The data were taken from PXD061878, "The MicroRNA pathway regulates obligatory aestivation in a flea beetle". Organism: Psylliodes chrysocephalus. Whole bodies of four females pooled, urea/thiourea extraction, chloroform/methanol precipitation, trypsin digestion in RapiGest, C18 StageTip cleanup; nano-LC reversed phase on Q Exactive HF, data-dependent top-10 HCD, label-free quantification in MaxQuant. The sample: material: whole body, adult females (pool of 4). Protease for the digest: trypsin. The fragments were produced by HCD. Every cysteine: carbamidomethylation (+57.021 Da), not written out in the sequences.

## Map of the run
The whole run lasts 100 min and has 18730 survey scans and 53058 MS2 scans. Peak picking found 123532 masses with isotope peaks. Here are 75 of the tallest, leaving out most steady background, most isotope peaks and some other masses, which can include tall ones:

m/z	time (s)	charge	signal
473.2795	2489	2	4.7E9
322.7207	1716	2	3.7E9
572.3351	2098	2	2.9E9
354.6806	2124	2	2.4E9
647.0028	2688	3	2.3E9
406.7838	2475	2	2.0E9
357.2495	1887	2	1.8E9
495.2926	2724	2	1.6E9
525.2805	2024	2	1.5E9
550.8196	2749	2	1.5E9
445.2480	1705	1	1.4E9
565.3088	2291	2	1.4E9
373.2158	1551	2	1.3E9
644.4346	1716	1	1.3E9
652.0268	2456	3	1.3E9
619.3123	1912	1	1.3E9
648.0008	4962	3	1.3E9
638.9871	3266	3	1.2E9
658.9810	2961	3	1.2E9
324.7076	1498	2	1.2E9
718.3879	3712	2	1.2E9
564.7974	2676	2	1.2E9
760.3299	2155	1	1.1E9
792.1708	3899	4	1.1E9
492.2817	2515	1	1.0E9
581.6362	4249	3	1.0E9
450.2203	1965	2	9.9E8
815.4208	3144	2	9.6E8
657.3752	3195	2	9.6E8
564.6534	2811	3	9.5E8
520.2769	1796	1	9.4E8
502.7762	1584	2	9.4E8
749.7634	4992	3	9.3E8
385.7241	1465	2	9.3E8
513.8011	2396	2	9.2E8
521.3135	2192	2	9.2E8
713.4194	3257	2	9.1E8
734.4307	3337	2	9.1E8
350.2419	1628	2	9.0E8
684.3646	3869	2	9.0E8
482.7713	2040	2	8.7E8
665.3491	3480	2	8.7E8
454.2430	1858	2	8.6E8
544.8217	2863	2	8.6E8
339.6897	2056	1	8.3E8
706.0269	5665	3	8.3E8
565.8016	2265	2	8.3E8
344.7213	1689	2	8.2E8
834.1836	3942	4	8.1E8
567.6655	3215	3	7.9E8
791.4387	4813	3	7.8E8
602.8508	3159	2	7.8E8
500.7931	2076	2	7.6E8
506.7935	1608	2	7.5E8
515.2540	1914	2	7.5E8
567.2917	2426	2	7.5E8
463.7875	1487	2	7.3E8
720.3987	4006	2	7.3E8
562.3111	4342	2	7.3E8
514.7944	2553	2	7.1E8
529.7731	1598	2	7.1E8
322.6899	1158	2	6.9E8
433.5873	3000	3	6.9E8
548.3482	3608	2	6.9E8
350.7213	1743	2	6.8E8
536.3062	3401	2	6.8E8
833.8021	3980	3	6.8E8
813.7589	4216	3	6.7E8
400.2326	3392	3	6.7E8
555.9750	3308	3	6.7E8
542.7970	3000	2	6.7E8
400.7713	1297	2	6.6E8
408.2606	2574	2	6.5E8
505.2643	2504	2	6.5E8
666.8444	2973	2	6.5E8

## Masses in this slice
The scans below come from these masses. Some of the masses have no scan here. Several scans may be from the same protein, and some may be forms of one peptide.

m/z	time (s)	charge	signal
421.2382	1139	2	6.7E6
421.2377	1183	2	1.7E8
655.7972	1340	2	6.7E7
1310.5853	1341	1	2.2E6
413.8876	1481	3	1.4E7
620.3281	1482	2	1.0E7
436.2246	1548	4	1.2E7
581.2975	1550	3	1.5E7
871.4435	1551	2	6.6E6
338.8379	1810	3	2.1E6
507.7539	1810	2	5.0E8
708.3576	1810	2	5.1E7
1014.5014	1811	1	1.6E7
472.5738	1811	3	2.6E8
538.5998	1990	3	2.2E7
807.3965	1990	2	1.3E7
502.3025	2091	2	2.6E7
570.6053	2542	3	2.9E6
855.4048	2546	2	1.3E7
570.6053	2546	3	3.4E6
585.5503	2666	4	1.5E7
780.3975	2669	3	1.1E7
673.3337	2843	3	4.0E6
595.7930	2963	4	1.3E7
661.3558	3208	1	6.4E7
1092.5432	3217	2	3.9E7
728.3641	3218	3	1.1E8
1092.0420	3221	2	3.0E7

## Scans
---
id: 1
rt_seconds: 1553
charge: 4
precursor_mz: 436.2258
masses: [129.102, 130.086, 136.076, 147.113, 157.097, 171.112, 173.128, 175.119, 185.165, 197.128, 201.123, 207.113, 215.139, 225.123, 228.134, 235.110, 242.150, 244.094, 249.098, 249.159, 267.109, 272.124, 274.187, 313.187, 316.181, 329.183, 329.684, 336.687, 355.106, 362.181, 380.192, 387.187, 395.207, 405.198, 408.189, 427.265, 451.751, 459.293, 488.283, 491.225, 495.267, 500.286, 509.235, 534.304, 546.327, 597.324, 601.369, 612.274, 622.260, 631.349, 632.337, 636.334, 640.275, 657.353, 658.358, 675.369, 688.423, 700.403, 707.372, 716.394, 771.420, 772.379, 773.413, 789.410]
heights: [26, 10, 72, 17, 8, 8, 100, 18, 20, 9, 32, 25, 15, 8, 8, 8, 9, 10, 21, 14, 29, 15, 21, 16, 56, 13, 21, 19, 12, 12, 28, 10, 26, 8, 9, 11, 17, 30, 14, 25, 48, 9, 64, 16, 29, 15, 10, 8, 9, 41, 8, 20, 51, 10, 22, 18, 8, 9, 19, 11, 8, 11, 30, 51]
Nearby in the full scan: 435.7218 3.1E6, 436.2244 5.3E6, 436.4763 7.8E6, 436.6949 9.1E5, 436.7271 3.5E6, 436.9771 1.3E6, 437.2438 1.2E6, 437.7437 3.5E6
Likeliest peptide: EHLEMISLNESPSKK (0.99)
Protein: Myofilin (PSYICH_LOCUS15409, A0A9P0D7X3)
Peak identities:
- 129.102: y1-H2O
- 130.086: y1-NH3
- 147.113: y1
- 249.098: b2-H2O
- 267.109: b2
- 313.187: internal PSK
- 329.183: y6-H2O²⁺
- 362.181: b3-H2O
- 380.192: b3
- 395.207: y7²⁺
- 451.751: y8²⁺
- 459.293: y4
- 491.225: b4-H2O
- 495.267: y9²⁺
- 509.235: b4
- 546.327: y5
- 622.260: b5-H2O
- 640.275: b5
- 657.353: y6-H2O
- 675.369: y6
- 772.379: y7-NH3
- 789.410: y7
Probable co-eluting peptide: VGDIVDVR [z=2] - b2 157.097, y1 175.119, b3 272.124, y2 274.187, y4 488.283, y5 601.369, y6 716.394, y7 773.413

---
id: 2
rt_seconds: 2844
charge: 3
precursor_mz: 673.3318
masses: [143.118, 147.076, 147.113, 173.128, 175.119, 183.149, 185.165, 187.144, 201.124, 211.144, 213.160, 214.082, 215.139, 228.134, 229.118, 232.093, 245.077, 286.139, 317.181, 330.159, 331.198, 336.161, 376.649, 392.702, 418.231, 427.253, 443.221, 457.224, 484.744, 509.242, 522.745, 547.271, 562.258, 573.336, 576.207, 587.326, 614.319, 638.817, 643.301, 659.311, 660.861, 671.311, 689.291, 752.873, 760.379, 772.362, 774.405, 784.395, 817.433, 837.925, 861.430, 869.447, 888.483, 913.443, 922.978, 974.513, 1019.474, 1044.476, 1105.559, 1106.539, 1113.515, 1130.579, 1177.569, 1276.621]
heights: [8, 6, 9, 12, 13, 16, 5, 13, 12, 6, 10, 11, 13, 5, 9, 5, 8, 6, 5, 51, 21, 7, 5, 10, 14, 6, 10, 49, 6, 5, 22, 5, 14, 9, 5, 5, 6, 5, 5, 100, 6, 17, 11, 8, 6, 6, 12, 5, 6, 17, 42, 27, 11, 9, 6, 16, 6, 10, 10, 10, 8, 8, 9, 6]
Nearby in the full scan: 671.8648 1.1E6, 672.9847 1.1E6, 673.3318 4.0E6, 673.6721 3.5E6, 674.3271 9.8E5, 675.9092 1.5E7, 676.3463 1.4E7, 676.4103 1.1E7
Likeliest peptide: [+42.0106]-SFKEHLEMISLNESPSK (0.99)
Protein: Myofilin (PSYICH_LOCUS15409, A0A9P0D7X3)
Peak identities:
- 147.113: y1
- 331.198: y3
- 336.161: b5²⁺
- 392.702: b6²⁺
- 418.231: y4
- 457.224: b7²⁺
- 522.745: b8²⁺
- 547.271: y5
- 643.301: y6-H2O
- 671.311: b5
- 774.405: y7
- 784.395: b6
- 861.430: y8
- 913.443: b7
- 974.513: y9
- 1044.476: b8
- 1105.559: y10
Probable co-eluting peptide: MDSGANITIDEPLPGSNER [z=3] - y1 175.119, y5 562.258, b6 576.207, y6 659.311, b7 689.291, y8 869.447, y10 1113.515

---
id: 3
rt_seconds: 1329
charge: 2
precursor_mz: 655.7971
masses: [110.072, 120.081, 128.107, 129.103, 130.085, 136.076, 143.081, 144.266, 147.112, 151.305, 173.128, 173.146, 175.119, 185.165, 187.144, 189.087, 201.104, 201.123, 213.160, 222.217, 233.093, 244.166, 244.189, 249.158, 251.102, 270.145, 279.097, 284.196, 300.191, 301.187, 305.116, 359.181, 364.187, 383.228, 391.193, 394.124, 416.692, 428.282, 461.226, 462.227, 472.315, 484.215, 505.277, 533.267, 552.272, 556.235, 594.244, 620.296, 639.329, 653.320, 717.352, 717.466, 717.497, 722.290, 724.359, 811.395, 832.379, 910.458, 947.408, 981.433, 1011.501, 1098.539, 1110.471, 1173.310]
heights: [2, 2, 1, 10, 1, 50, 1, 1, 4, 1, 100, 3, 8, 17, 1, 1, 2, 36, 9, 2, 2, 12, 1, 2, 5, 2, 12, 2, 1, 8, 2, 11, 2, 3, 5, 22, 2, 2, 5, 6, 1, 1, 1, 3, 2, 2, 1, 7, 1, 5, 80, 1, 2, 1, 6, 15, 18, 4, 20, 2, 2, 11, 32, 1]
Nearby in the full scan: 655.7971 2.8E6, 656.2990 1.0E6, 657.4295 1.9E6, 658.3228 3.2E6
Likeliest peptide: SIYDDPSAASER (0.99)
Protein: Myofilin (PSYICH_LOCUS15409, A0A9P0D7X3)
Peak identities:
- 136.076: immonium Y
- 143.081: internal AA
- 173.128: a2
- 175.119: y1
- 201.123: b2
- 251.102: internal YD-CO
- 279.097: internal YD
- 359.181: y7²⁺
- 364.187: b3
- 391.193: y3
- 394.124: internal YDD
- 416.692: y8²⁺
- 462.227: y4
- 533.267: y5
- 594.244: b5
- 620.296: y6
- 717.352: y7
- 832.379: y8
- 947.408: y9
- 1110.471: y10

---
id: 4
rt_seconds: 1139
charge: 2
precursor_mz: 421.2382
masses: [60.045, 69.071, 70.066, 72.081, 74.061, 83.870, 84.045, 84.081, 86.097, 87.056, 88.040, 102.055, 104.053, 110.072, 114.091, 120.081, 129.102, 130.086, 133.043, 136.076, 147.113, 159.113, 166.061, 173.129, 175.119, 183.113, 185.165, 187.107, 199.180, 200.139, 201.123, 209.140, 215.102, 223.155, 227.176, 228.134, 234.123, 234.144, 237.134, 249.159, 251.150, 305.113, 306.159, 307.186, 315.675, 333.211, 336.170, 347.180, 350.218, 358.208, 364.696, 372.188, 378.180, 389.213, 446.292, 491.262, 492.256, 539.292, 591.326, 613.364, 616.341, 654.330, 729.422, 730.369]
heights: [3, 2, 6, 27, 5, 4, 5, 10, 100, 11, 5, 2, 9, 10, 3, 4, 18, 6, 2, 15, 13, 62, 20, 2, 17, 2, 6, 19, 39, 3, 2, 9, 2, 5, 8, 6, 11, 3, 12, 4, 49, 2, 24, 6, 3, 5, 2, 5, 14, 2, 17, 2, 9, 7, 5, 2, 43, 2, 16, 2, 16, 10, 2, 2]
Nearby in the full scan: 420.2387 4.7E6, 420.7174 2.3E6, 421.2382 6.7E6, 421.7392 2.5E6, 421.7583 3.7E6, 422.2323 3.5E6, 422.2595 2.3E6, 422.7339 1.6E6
Likeliest peptide: IHVPGYR (0.50)
Protein: Myofilin (PSYICH_LOCUS15409, A0A9P0D7X3), if the peptide is right
Peak identities:
- 70.066: immonium P
- 72.081: immonium V
- 86.097: immonium L/I
- 110.072: immonium H
- 136.076: immonium Y
- 175.119: y1
- 209.140: internal HV-CO
- 223.155: a2
- 237.134: internal HV
- 251.150: b2
- 350.218: b3
- 364.696: y6²⁺
- 378.180: y3-NH3
- 492.256: y4
- 591.326: y5

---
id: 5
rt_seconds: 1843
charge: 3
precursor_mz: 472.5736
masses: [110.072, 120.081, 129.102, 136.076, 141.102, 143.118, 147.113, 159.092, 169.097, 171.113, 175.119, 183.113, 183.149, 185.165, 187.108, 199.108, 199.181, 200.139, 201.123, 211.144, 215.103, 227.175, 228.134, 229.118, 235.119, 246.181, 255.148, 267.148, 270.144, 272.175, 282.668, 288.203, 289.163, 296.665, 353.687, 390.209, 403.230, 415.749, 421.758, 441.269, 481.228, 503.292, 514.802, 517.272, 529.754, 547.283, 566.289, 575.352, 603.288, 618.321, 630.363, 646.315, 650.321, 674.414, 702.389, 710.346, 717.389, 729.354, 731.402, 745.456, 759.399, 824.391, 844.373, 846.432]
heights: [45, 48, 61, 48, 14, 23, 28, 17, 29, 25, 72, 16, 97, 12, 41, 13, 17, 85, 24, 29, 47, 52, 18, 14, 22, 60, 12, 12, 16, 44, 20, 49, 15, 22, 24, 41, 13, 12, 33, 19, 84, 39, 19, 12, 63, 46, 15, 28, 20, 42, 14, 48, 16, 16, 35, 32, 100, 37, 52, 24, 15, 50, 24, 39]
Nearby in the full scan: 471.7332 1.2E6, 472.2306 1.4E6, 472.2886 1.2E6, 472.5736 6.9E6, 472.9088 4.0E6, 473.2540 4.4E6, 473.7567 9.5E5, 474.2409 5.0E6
Likeliest peptide: PIFPHNYGSLDR (0.99)
Protein: Myofilin (PSYICH_LOCUS15409, A0A9P0D7X3)
Peak identities:
- 110.072: immonium H
- 120.081: immonium F
- 136.076: immonium Y
- 175.119: y1
- 183.149: a2
- 211.144: b2
- 296.665: b5²⁺
- 353.687: b6²⁺
- 403.230: y3
- 481.228: y8²⁺
- 529.754: y9²⁺
- 547.283: y5
- 603.288: y10²⁺
- 710.346: y6
- 824.391: y7

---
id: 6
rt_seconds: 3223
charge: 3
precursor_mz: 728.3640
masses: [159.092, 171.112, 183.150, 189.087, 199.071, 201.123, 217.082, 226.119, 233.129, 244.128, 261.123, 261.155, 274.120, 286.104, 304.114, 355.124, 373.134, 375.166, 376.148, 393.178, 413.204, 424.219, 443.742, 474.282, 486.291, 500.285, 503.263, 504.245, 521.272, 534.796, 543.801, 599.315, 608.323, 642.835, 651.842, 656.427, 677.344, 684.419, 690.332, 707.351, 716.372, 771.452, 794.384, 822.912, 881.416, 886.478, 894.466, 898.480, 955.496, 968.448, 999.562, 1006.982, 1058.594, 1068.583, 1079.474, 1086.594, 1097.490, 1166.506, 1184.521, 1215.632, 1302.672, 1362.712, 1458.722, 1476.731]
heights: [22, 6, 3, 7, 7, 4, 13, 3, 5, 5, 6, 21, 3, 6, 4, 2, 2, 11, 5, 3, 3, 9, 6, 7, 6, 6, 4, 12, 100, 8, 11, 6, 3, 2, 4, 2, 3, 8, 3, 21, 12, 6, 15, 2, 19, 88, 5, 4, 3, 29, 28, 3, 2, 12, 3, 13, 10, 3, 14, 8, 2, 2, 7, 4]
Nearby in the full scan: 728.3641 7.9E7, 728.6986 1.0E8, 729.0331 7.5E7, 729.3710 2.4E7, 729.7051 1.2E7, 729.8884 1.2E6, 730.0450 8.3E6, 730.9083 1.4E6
Likeliest peptide: GIFRPISDISESSSWPYNK (0.99)
Protein: Myofilin (PSYICH_LOCUS15409, A0A9P0D7X3)
Peak identities:
- 159.092: immonium W
- 171.112: b2
- 189.087: internal SE-CO
- 199.071: internal SE-H2O
- 201.123: internal IS
- 217.082: internal SE
- 233.129: internal PY-CO
- 244.128: y2-NH3
- 261.123: internal PY
- 261.155: y2
- 274.120: internal SW
- 286.104: internal SES-H2O
- 304.114: internal SES
- 375.166: internal PYN
- 413.204: internal PISD
- 424.219: y3
- 443.742: b8²⁺
- 474.282: b4
- 500.285: b9²⁺
- 503.263: y4-H2O
- 504.245: y4-NH3
- 521.272: y4
- 534.796: b10-H2O²⁺
- 543.801: b10²⁺
- 599.315: b11-H2O²⁺
- 608.323: b11²⁺
- 642.835: b12-H2O²⁺
- 651.842: b12²⁺
- 656.427: a6
- 684.419: b6
- 707.351: y5
- 771.452: b7
- 794.384: y6
- 822.912: b15-H2O²⁺
- 881.416: y7
- 886.478: b8
- 968.448: y8
- 999.562: b9
- 1006.982: y17²⁺
- 1058.594: a10
- 1068.583: b10-H2O
- 1079.474: y9-H2O
- 1086.594: b10
- 1097.490: y9
- 1166.506: y10-H2O
- 1184.521: y10
- 1215.632: b11
- 1302.672: b12
- 1458.722: b14-H2O
- 1476.731: b14

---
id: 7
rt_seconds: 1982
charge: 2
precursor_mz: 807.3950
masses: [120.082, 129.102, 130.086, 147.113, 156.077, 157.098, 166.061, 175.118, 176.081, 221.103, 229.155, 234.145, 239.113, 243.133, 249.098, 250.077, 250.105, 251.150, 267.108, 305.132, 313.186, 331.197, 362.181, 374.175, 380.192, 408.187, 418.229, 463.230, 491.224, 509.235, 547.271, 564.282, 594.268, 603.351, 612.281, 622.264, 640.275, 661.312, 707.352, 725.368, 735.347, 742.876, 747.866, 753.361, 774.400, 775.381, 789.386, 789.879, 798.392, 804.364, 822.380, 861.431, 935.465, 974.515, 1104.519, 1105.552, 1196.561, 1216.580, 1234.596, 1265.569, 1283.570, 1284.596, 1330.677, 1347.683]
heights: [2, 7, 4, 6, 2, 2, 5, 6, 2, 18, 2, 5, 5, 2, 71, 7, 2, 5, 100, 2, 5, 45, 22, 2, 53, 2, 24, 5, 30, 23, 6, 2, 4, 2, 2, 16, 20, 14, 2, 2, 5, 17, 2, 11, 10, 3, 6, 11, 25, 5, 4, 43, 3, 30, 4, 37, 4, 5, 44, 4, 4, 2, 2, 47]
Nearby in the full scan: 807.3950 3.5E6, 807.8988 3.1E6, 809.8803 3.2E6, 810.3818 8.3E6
Compared with scan 1, this peptide measures about 128.10 Da lighter. The peaks in common include that scan's b2, b3, b4, b5 and y1. Moved by the same mass: scan 1's y4 to 331.197 (y3 here), y5 to 418.229 (y4 here), y6 to 547.271 (y5 here), y7 to 661.312 (y6 here).
Likeliest peptide: EHLEMISLNESPSK (0.99)
Protein: Myofilin (PSYICH_LOCUS15409, A0A9P0D7X3)
Peak identities:
- 129.102: y1-H2O
- 130.086: y1-NH3
- 147.113: y1
- 234.145: y2
- 239.113: a2
- 243.133: internal LE
- 249.098: b2-H2O
- 251.150: internal HL
- 267.108: b2
- 313.186: y3-H2O
- 331.197: y3
- 362.181: b3-H2O
- 374.175: internal LEM
- 380.192: b3
- 418.229: y4
- 491.224: b4-H2O
- 509.235: b4
- 547.271: y5
- 612.281: a5
- 622.264: b5-H2O
- 640.275: b5
- 661.312: y6
- 725.368: a6
- 735.347: b6-H2O
- 742.876: y13²⁺
- 753.361: b6
- 774.400: y7
- 798.392: precursor-H2O²⁺
- 822.380: b7-H2O
- 861.431: y8
- 935.465: b8-H2O
- 974.515: y9
- 1105.552: y10
- 1196.561: b10
- 1216.580: y11-H2O
- 1234.596: y11
- 1347.683: y12

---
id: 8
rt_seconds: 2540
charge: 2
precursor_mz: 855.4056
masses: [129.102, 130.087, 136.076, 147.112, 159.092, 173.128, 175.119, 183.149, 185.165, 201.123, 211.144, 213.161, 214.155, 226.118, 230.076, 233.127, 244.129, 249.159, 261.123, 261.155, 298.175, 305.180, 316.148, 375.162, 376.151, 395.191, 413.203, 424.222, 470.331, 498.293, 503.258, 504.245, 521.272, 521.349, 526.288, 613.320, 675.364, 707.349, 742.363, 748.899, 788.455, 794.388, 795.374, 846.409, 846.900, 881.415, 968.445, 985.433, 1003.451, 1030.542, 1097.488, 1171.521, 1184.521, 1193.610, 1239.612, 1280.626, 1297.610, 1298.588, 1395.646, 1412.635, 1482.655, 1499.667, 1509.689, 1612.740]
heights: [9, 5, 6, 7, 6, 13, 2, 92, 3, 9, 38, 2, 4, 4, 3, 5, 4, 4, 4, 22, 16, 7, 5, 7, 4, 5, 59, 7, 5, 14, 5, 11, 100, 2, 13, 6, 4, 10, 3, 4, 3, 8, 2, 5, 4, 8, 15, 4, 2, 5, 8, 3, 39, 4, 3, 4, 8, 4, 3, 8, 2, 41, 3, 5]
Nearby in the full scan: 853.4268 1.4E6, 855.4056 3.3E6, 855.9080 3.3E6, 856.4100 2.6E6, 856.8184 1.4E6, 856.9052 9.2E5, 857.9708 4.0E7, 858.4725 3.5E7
Against scan 6, this peptide measures about 473.27 Da lighter. Recurring here: scan 6's y3, y4, y5, y6, y7, y8, y9 and y10. Moved by the same mass: that scan's b6 to 211.144 (b2 here), b7 to 298.175 (b3 here), b8 to 413.203 (b4 here), b9 to 526.288 (b5 here), b10 to 613.320 (b6 here).
Likeliest peptide: PISDISESSSWPYNK (0.99)
Protein: Myofilin (PSYICH_LOCUS15409, A0A9P0D7X3)
Peak identities:
- 129.102: y1-H2O
- 130.087: y1-NH3
- 136.076: immonium Y
- 147.112: y1
- 159.092: immonium W
- 173.128: internal IS-CO
- 183.149: a2
- 201.123: internal IS
- 211.144: b2
- 233.127: internal PY-CO
- 244.129: y2-NH3
- 261.123: internal PY
- 261.155: y2
- 298.175: b3
- 316.148: internal ISD
- 395.191: b4-H2O
- 413.203: b4
- 424.222: y3
- 498.293: a5
- 503.258: y4-H2O
- 504.245: y4-NH3
- 521.272: y4
- 526.288: b5
- 613.320: b6
- 707.349: y5
- 742.363: b7
- 794.388: y6
- 846.409: precursor-H2O²⁺
- 846.900: precursor-NH3²⁺
- 881.415: y7
- 968.445: y8
- 1003.451: b10
- 1097.488: y9
- 1171.521: b11-H2O
- 1184.521: y10
- 1297.610: y11
- 1412.635: y12
- 1482.655: y13-NH3
- 1499.667: y13
- 1612.740: y14

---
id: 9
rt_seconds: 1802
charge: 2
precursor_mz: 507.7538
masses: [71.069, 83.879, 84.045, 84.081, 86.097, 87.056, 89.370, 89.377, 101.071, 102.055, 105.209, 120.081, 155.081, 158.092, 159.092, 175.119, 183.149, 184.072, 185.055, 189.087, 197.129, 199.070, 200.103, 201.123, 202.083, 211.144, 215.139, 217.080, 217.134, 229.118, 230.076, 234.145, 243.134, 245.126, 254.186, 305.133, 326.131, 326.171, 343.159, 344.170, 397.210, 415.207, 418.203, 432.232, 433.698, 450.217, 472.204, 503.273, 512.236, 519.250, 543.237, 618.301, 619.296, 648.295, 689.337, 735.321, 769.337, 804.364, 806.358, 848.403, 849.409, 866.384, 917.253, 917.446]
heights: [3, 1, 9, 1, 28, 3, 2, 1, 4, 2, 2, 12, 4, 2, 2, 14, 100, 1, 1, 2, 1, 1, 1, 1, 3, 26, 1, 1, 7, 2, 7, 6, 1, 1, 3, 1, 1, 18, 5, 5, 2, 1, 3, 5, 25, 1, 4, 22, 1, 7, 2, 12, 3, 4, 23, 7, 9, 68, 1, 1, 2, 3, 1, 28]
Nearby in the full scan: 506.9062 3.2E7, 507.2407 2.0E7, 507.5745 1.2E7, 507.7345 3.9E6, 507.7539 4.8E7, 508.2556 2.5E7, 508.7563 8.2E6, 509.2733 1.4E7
Likeliest peptide: PLDADAAWR (0.99)
Protein: Myofilin (PSYICH_LOCUS15409, A0A9P0D7X3)
Peak identities:
- 86.097: immonium L/I
- 158.092: y1-NH3
- 159.092: immonium W
- 175.119: y1
- 183.149: a2
- 201.123: internal LD-CO
- 211.144: b2
- 229.118: internal LD
- 326.171: b3
- 344.170: y2-NH3
- 397.210: b4
- 415.207: y3-NH3
- 432.232: y3
- 450.217: y8-H2O²⁺
- 503.273: y4
- 512.236: b5
- 618.301: y5
- 689.337: y6
- 804.364: y7
- 917.446: y8

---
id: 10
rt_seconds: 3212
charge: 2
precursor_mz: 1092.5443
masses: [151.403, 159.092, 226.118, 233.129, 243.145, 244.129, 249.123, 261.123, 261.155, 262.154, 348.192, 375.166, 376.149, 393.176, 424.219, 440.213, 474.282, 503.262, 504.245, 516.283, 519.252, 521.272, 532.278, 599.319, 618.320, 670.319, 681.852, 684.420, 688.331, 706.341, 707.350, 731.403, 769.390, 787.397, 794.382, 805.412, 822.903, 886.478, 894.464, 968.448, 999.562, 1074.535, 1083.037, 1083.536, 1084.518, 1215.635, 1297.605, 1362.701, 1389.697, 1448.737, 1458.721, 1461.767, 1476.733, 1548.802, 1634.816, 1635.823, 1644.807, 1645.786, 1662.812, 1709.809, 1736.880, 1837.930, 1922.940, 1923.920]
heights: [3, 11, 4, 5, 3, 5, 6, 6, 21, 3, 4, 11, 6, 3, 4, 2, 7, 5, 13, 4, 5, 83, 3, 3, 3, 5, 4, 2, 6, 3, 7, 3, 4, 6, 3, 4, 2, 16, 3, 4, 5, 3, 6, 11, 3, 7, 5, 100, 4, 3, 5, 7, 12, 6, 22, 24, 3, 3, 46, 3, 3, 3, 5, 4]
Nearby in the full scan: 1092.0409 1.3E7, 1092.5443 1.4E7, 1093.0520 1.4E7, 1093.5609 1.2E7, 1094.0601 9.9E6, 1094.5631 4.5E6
Likeliest peptide: GIFRPISDISESSSWPYNK via the M+1 peak (0.99)
Protein: Myofilin (PSYICH_LOCUS15409, A0A9P0D7X3)
Peak identities:
- 159.092: immonium W
- 233.129: internal PY-CO
- 243.145: y2-H2O
- 244.129: y2-NH3
- 261.123: internal PY
- 261.155: y2
- 375.166: internal PYN
- 424.219: y3
- 474.282: b4
- 503.262: y4-H2O
- 504.245: y4-NH3
- 521.272: y4
- 599.319: b11-H2O²⁺
- 684.420: b6
- 707.350: y5
- 794.382: y6
- 822.903: b15-H2O²⁺
- 886.478: b8
- 968.448: y8
- 999.562: b9
- 1083.037: precursor-H2O²⁺
- 1083.536: precursor-NH3²⁺
- 1215.635: b11
- 1297.605: y11
- 1389.697: b13
- 1448.737: a14
- 1458.721: b14-H2O
- 1476.733: b14
- 1634.816: a15
- 1635.823: a15+i
- 1644.807: b15-H2O
- 1645.786: b15-NH3
- 1662.812: b15
- 1709.809: y15
- 1922.940: b17

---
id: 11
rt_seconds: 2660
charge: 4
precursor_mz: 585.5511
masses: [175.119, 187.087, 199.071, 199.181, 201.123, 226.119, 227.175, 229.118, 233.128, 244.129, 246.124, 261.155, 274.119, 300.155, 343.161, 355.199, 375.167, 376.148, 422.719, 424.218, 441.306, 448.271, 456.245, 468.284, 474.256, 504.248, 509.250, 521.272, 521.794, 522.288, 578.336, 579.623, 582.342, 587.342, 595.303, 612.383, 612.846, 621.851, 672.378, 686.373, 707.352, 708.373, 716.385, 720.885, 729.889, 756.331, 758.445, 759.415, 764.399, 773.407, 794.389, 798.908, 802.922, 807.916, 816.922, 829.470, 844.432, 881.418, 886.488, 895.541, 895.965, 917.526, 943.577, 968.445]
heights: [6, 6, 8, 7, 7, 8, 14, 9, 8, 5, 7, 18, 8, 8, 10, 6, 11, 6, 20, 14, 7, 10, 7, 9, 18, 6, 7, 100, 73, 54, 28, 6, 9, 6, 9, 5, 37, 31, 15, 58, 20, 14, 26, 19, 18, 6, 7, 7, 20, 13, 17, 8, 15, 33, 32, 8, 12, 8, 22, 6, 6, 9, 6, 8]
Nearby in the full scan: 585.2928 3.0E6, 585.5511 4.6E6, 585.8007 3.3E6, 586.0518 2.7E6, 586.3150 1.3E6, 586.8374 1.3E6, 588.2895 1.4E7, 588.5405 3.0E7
Relative to scan 6, the neutral mass is about 156.11 Da heavier. The peaks in common include that scan's y2, y3, y4, y5, y6, y7 and y8. Shifted by that mass, divided by the ion's charge: scan 6's b8²⁺ to 521.794 (b9²⁺ here), b9²⁺ to 578.336 (b10²⁺ here), b10²⁺ to 621.851 (b11²⁺ here), b11²⁺ to 686.373 (b12²⁺ here), b12²⁺ to 729.889 (b13²⁺ here).
Likeliest peptide: RGIFRPISDISESSSWPYNK (0.99)
Protein: Myofilin (PSYICH_LOCUS15409, A0A9P0D7X3)
Peak identities:
- 201.123: internal IS
- 229.118: internal DI
- 244.129: y2-NH3
- 246.124: internal SW-CO
- 261.155: y2
- 274.119: internal SW
- 375.167: internal PYN
- 424.218: y3
- 504.248: y4-NH3
- 521.272: y4
- 521.794: b9²⁺
- 578.336: b10²⁺
- 612.846: b11-H2O²⁺
- 621.851: b11²⁺
- 686.373: b12²⁺
- 707.352: y5
- 720.885: b13-H2O²⁺
- 729.889: b13²⁺
- 764.399: b14-H2O²⁺
- 773.407: b14²⁺
- 794.389: y6
- 807.916: b15-H2O²⁺
- 816.922: b15²⁺
- 881.418: y7
- 968.445: y8
Probable co-eluting peptide: GDLGIEIPTEK [z=2] - b4 343.161, b5 456.245, y4 474.256, y5 587.342, y6 716.385, y7 829.470, y8 886.488

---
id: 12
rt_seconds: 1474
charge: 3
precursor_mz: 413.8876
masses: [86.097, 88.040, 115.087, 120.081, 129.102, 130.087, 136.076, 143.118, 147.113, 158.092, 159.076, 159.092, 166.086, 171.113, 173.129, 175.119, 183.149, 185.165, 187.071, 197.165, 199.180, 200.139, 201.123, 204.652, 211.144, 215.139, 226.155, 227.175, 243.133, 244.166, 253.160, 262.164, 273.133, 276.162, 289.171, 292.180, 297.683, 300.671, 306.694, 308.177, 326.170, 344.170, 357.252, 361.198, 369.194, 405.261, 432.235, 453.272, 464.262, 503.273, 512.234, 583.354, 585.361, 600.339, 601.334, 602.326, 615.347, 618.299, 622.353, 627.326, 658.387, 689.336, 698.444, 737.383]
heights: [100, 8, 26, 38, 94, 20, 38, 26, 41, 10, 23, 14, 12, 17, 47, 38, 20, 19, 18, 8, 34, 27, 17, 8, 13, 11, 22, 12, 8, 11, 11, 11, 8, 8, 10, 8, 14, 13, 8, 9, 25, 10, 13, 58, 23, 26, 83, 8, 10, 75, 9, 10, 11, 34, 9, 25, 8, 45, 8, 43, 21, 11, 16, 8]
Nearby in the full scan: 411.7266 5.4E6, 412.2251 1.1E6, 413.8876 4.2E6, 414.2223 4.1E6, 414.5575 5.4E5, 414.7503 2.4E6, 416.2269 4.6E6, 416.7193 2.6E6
Relative to scan 9, the neutral mass is about 225.15 Da heavier. Recurring here: that scan's y1, y3, y4, y5 and y6. Moved by the same mass: that scan's b4 to 622.353 (b6 here), b5 to 737.383 (b7 here).
Likeliest peptide: PKPLDADAAWR (0.99)
Protein: Myofilin (PSYICH_LOCUS15409, A0A9P0D7X3)
Peak identities:
- 86.097: immonium L/I
- 88.040: immonium D
- 158.092: y1-NH3
- 159.092: immonium W
- 175.119: y1
- 226.155: b2
- 276.162: b5²⁺
- 326.170: internal PLD
- 344.170: y2-NH3
- 361.198: y2
- 369.194: b7²⁺
- 432.235: y3
- 503.273: y4
- 512.234: internal PLDAD
- 618.299: y5
- 622.353: b6
- 689.336: y6
- 737.383: b7

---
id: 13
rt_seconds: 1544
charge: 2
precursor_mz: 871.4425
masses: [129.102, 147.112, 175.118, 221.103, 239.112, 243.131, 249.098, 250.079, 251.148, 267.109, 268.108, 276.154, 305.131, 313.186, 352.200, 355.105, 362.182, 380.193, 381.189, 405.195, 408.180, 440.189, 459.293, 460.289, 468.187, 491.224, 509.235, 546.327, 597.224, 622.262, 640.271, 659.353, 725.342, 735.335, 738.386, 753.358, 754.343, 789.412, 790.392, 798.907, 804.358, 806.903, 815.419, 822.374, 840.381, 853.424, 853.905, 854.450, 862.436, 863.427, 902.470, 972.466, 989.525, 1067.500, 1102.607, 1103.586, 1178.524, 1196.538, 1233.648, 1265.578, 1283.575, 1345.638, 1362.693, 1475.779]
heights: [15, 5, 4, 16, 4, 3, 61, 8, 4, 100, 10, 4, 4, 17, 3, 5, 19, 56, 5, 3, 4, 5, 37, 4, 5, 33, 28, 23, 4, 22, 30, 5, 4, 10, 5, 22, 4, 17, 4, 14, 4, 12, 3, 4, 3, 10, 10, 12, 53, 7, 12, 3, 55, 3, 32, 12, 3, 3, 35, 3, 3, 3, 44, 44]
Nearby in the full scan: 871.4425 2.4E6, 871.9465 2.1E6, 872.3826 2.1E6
The same neutral mass as scan 1, in a different charge state and at about the same time. Shared peaks include scan 1's b2, b3, b4, b5, y1, y4, y5 and y7.
Likeliest peptide: EHLEMISLNESPSKK (0.99)
Protein: Myofilin (PSYICH_LOCUS15409, A0A9P0D7X3)
Peak identities:
- 129.102: y1-H2O
- 147.112: y1
- 239.112: a2
- 249.098: b2-H2O
- 251.148: internal HL
- 267.109: b2
- 313.186: internal PSK
- 352.200: a3
- 362.182: b3-H2O
- 380.193: b3
- 459.293: y4
- 491.224: b4-H2O
- 509.235: b4
- 546.327: y5
- 622.262: b5-H2O
- 640.271: b5
- 725.342: b13-H2O²⁺
- 735.335: b6-H2O
- 738.386: y13²⁺
- 753.358: b6
- 789.412: y7
- 822.374: b7-H2O
- 840.381: b7
- 862.436: precursor-H2O²⁺
- 989.525: y9
- 1067.500: b9
- 1102.607: y10
- 1196.538: b10
- 1233.648: y11
- 1265.578: b11-H2O
- 1283.575: b11
- 1362.693: y12
- 1475.779: y13

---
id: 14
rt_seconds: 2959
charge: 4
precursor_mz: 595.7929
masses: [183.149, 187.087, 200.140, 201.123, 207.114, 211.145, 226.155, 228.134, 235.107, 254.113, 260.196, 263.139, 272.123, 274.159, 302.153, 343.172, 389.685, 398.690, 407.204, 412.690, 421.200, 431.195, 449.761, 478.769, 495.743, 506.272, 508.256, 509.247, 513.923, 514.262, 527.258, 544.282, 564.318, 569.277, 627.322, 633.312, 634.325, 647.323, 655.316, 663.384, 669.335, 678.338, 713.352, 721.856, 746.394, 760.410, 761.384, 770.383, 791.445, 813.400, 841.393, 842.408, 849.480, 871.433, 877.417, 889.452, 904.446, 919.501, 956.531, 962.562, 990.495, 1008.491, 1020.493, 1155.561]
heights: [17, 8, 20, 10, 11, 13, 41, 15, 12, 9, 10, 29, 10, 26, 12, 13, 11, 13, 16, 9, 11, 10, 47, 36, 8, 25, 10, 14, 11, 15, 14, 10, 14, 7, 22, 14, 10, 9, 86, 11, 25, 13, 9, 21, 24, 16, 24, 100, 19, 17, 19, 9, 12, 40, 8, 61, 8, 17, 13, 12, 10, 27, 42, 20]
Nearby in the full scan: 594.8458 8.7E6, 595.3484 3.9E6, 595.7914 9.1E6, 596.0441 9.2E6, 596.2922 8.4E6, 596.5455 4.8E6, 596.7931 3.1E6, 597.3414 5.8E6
Likeliest peptide: GREPSQWPSSIFHTTYPFSR (0.99)
Protein: Myofilin (PSYICH_LOCUS15409, A0A9P0D7X3)
Peak identities:
- 201.123: internal SI
- 207.114: internal FS-CO
- 235.107: internal FS
- 254.113: internal PSS-H2O
- 272.123: internal PSS
- 343.172: b3
- 412.690: b7-NH3²⁺
- 421.200: b7²⁺
- 495.743: y8-H2O²⁺
- 506.272: y4
- 509.247: b5-H2O
- 513.923: y13³⁺
- 514.262: y13³⁺+i
- 527.258: b5
- 569.277: y9-H2O²⁺
- 627.322: a6
- 655.316: b6
- 669.335: y5
- 678.338: y11²⁺
- 721.856: y12²⁺
- 761.384: y13-H2O²⁺
- 770.383: y6
- 813.400: a7
- 841.393: b7
- 871.433: y7
- 1008.491: y8
- 1155.561: y9

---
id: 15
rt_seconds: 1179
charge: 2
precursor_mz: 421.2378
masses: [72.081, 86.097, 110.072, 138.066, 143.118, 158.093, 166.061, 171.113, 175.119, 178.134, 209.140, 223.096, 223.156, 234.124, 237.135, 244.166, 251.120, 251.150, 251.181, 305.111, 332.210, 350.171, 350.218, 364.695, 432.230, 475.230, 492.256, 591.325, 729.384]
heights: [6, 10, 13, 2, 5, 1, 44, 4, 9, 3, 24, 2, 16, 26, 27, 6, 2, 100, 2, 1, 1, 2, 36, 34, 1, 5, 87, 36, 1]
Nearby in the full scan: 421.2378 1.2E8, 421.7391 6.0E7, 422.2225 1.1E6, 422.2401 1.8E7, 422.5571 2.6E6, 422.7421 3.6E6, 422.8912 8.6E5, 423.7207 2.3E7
Likeliest peptide: IHVPGYR (0.65)
Protein: Myofilin (PSYICH_LOCUS15409, A0A9P0D7X3), if the peptide is right
Peak identities:
- 72.081: immonium V
- 86.097: immonium L/I
- 110.072: immonium H
- 158.093: y1-NH3
- 175.119: y1
- 209.140: internal HV-CO
- 223.156: a2
- 237.135: internal HV
- 251.150: b2
- 332.210: b3-H2O
- 350.218: b3
- 364.695: y6²⁺
- 475.230: y4-NH3
- 492.256: y4
- 591.325: y5

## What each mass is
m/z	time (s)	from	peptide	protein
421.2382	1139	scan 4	IHVPGYR (only a guess)	Myofilin (A0A9P0D7X3), if the peptide is right
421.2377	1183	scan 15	IHVPGYR (uncertain)	Myofilin (A0A9P0D7X3), if the peptide is right
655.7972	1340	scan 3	SIYDDPSAASER	Myofilin (A0A9P0D7X3)
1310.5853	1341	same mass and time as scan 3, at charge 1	SIYDDPSAASER	Myofilin (A0A9P0D7X3)
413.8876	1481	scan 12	PKPLDADAAWR	Myofilin (A0A9P0D7X3)
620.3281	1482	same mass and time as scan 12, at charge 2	PKPLDADAAWR	Myofilin (A0A9P0D7X3)
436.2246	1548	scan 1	EHLEMISLNESPSKK	Myofilin (A0A9P0D7X3)
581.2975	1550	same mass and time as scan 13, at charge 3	EHLEMISLNESPSKK	Myofilin (A0A9P0D7X3)
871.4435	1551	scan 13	EHLEMISLNESPSKK	Myofilin (A0A9P0D7X3)
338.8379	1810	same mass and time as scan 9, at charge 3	PLDADAAWR	Myofilin (A0A9P0D7X3)
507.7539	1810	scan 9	PLDADAAWR	Myofilin (A0A9P0D7X3)
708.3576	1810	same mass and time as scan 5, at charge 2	PIFPHNYGSLDR	Myofilin (A0A9P0D7X3)
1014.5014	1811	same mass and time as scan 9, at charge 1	PLDADAAWR	Myofilin (A0A9P0D7X3)
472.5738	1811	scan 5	PIFPHNYGSLDR	Myofilin (A0A9P0D7X3)
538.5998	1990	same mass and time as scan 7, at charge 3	EHLEMISLNESPSK	Myofilin (A0A9P0D7X3)
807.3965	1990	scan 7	EHLEMISLNESPSK	Myofilin (A0A9P0D7X3)
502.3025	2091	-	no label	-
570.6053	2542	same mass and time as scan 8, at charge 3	PISDISESSSWPYNK	Myofilin (A0A9P0D7X3)
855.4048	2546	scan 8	PISDISESSSWPYNK	Myofilin (A0A9P0D7X3)
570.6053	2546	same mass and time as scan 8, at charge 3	PISDISESSSWPYNK	Myofilin (A0A9P0D7X3)
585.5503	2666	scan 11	RGIFRPISDISESSSWPYNK	Myofilin (A0A9P0D7X3)
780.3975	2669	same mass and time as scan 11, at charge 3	RGIFRPISDISESSSWPYNK	Myofilin (A0A9P0D7X3)
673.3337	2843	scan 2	[+42.0106]-SFKEHLEMISLNESPSK	Myofilin (A0A9P0D7X3)
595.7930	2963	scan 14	GREPSQWPSSIFHTTYPFSR	Myofilin (A0A9P0D7X3)
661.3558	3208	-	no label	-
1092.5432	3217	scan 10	GIFRPISDISESSSWPYNK via the M+1 peak	Myofilin (A0A9P0D7X3)
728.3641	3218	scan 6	GIFRPISDISESSSWPYNK	Myofilin (A0A9P0D7X3)
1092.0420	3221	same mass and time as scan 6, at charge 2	GIFRPISDISESSSWPYNK	Myofilin (A0A9P0D7X3)

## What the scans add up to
- Scans 1, 2, 3, 5, 6, 7, 8, 9, 10, 11, 12, 13 and 14: 11 peptides of Myofilin (PSYICH_LOCUS15409, A0A9P0D7X3). These scans cover residues 2-19, 46-77, 99-110, 120-130 and 138-157 of its 313 residues. Scans 4 and 15 may belong here too.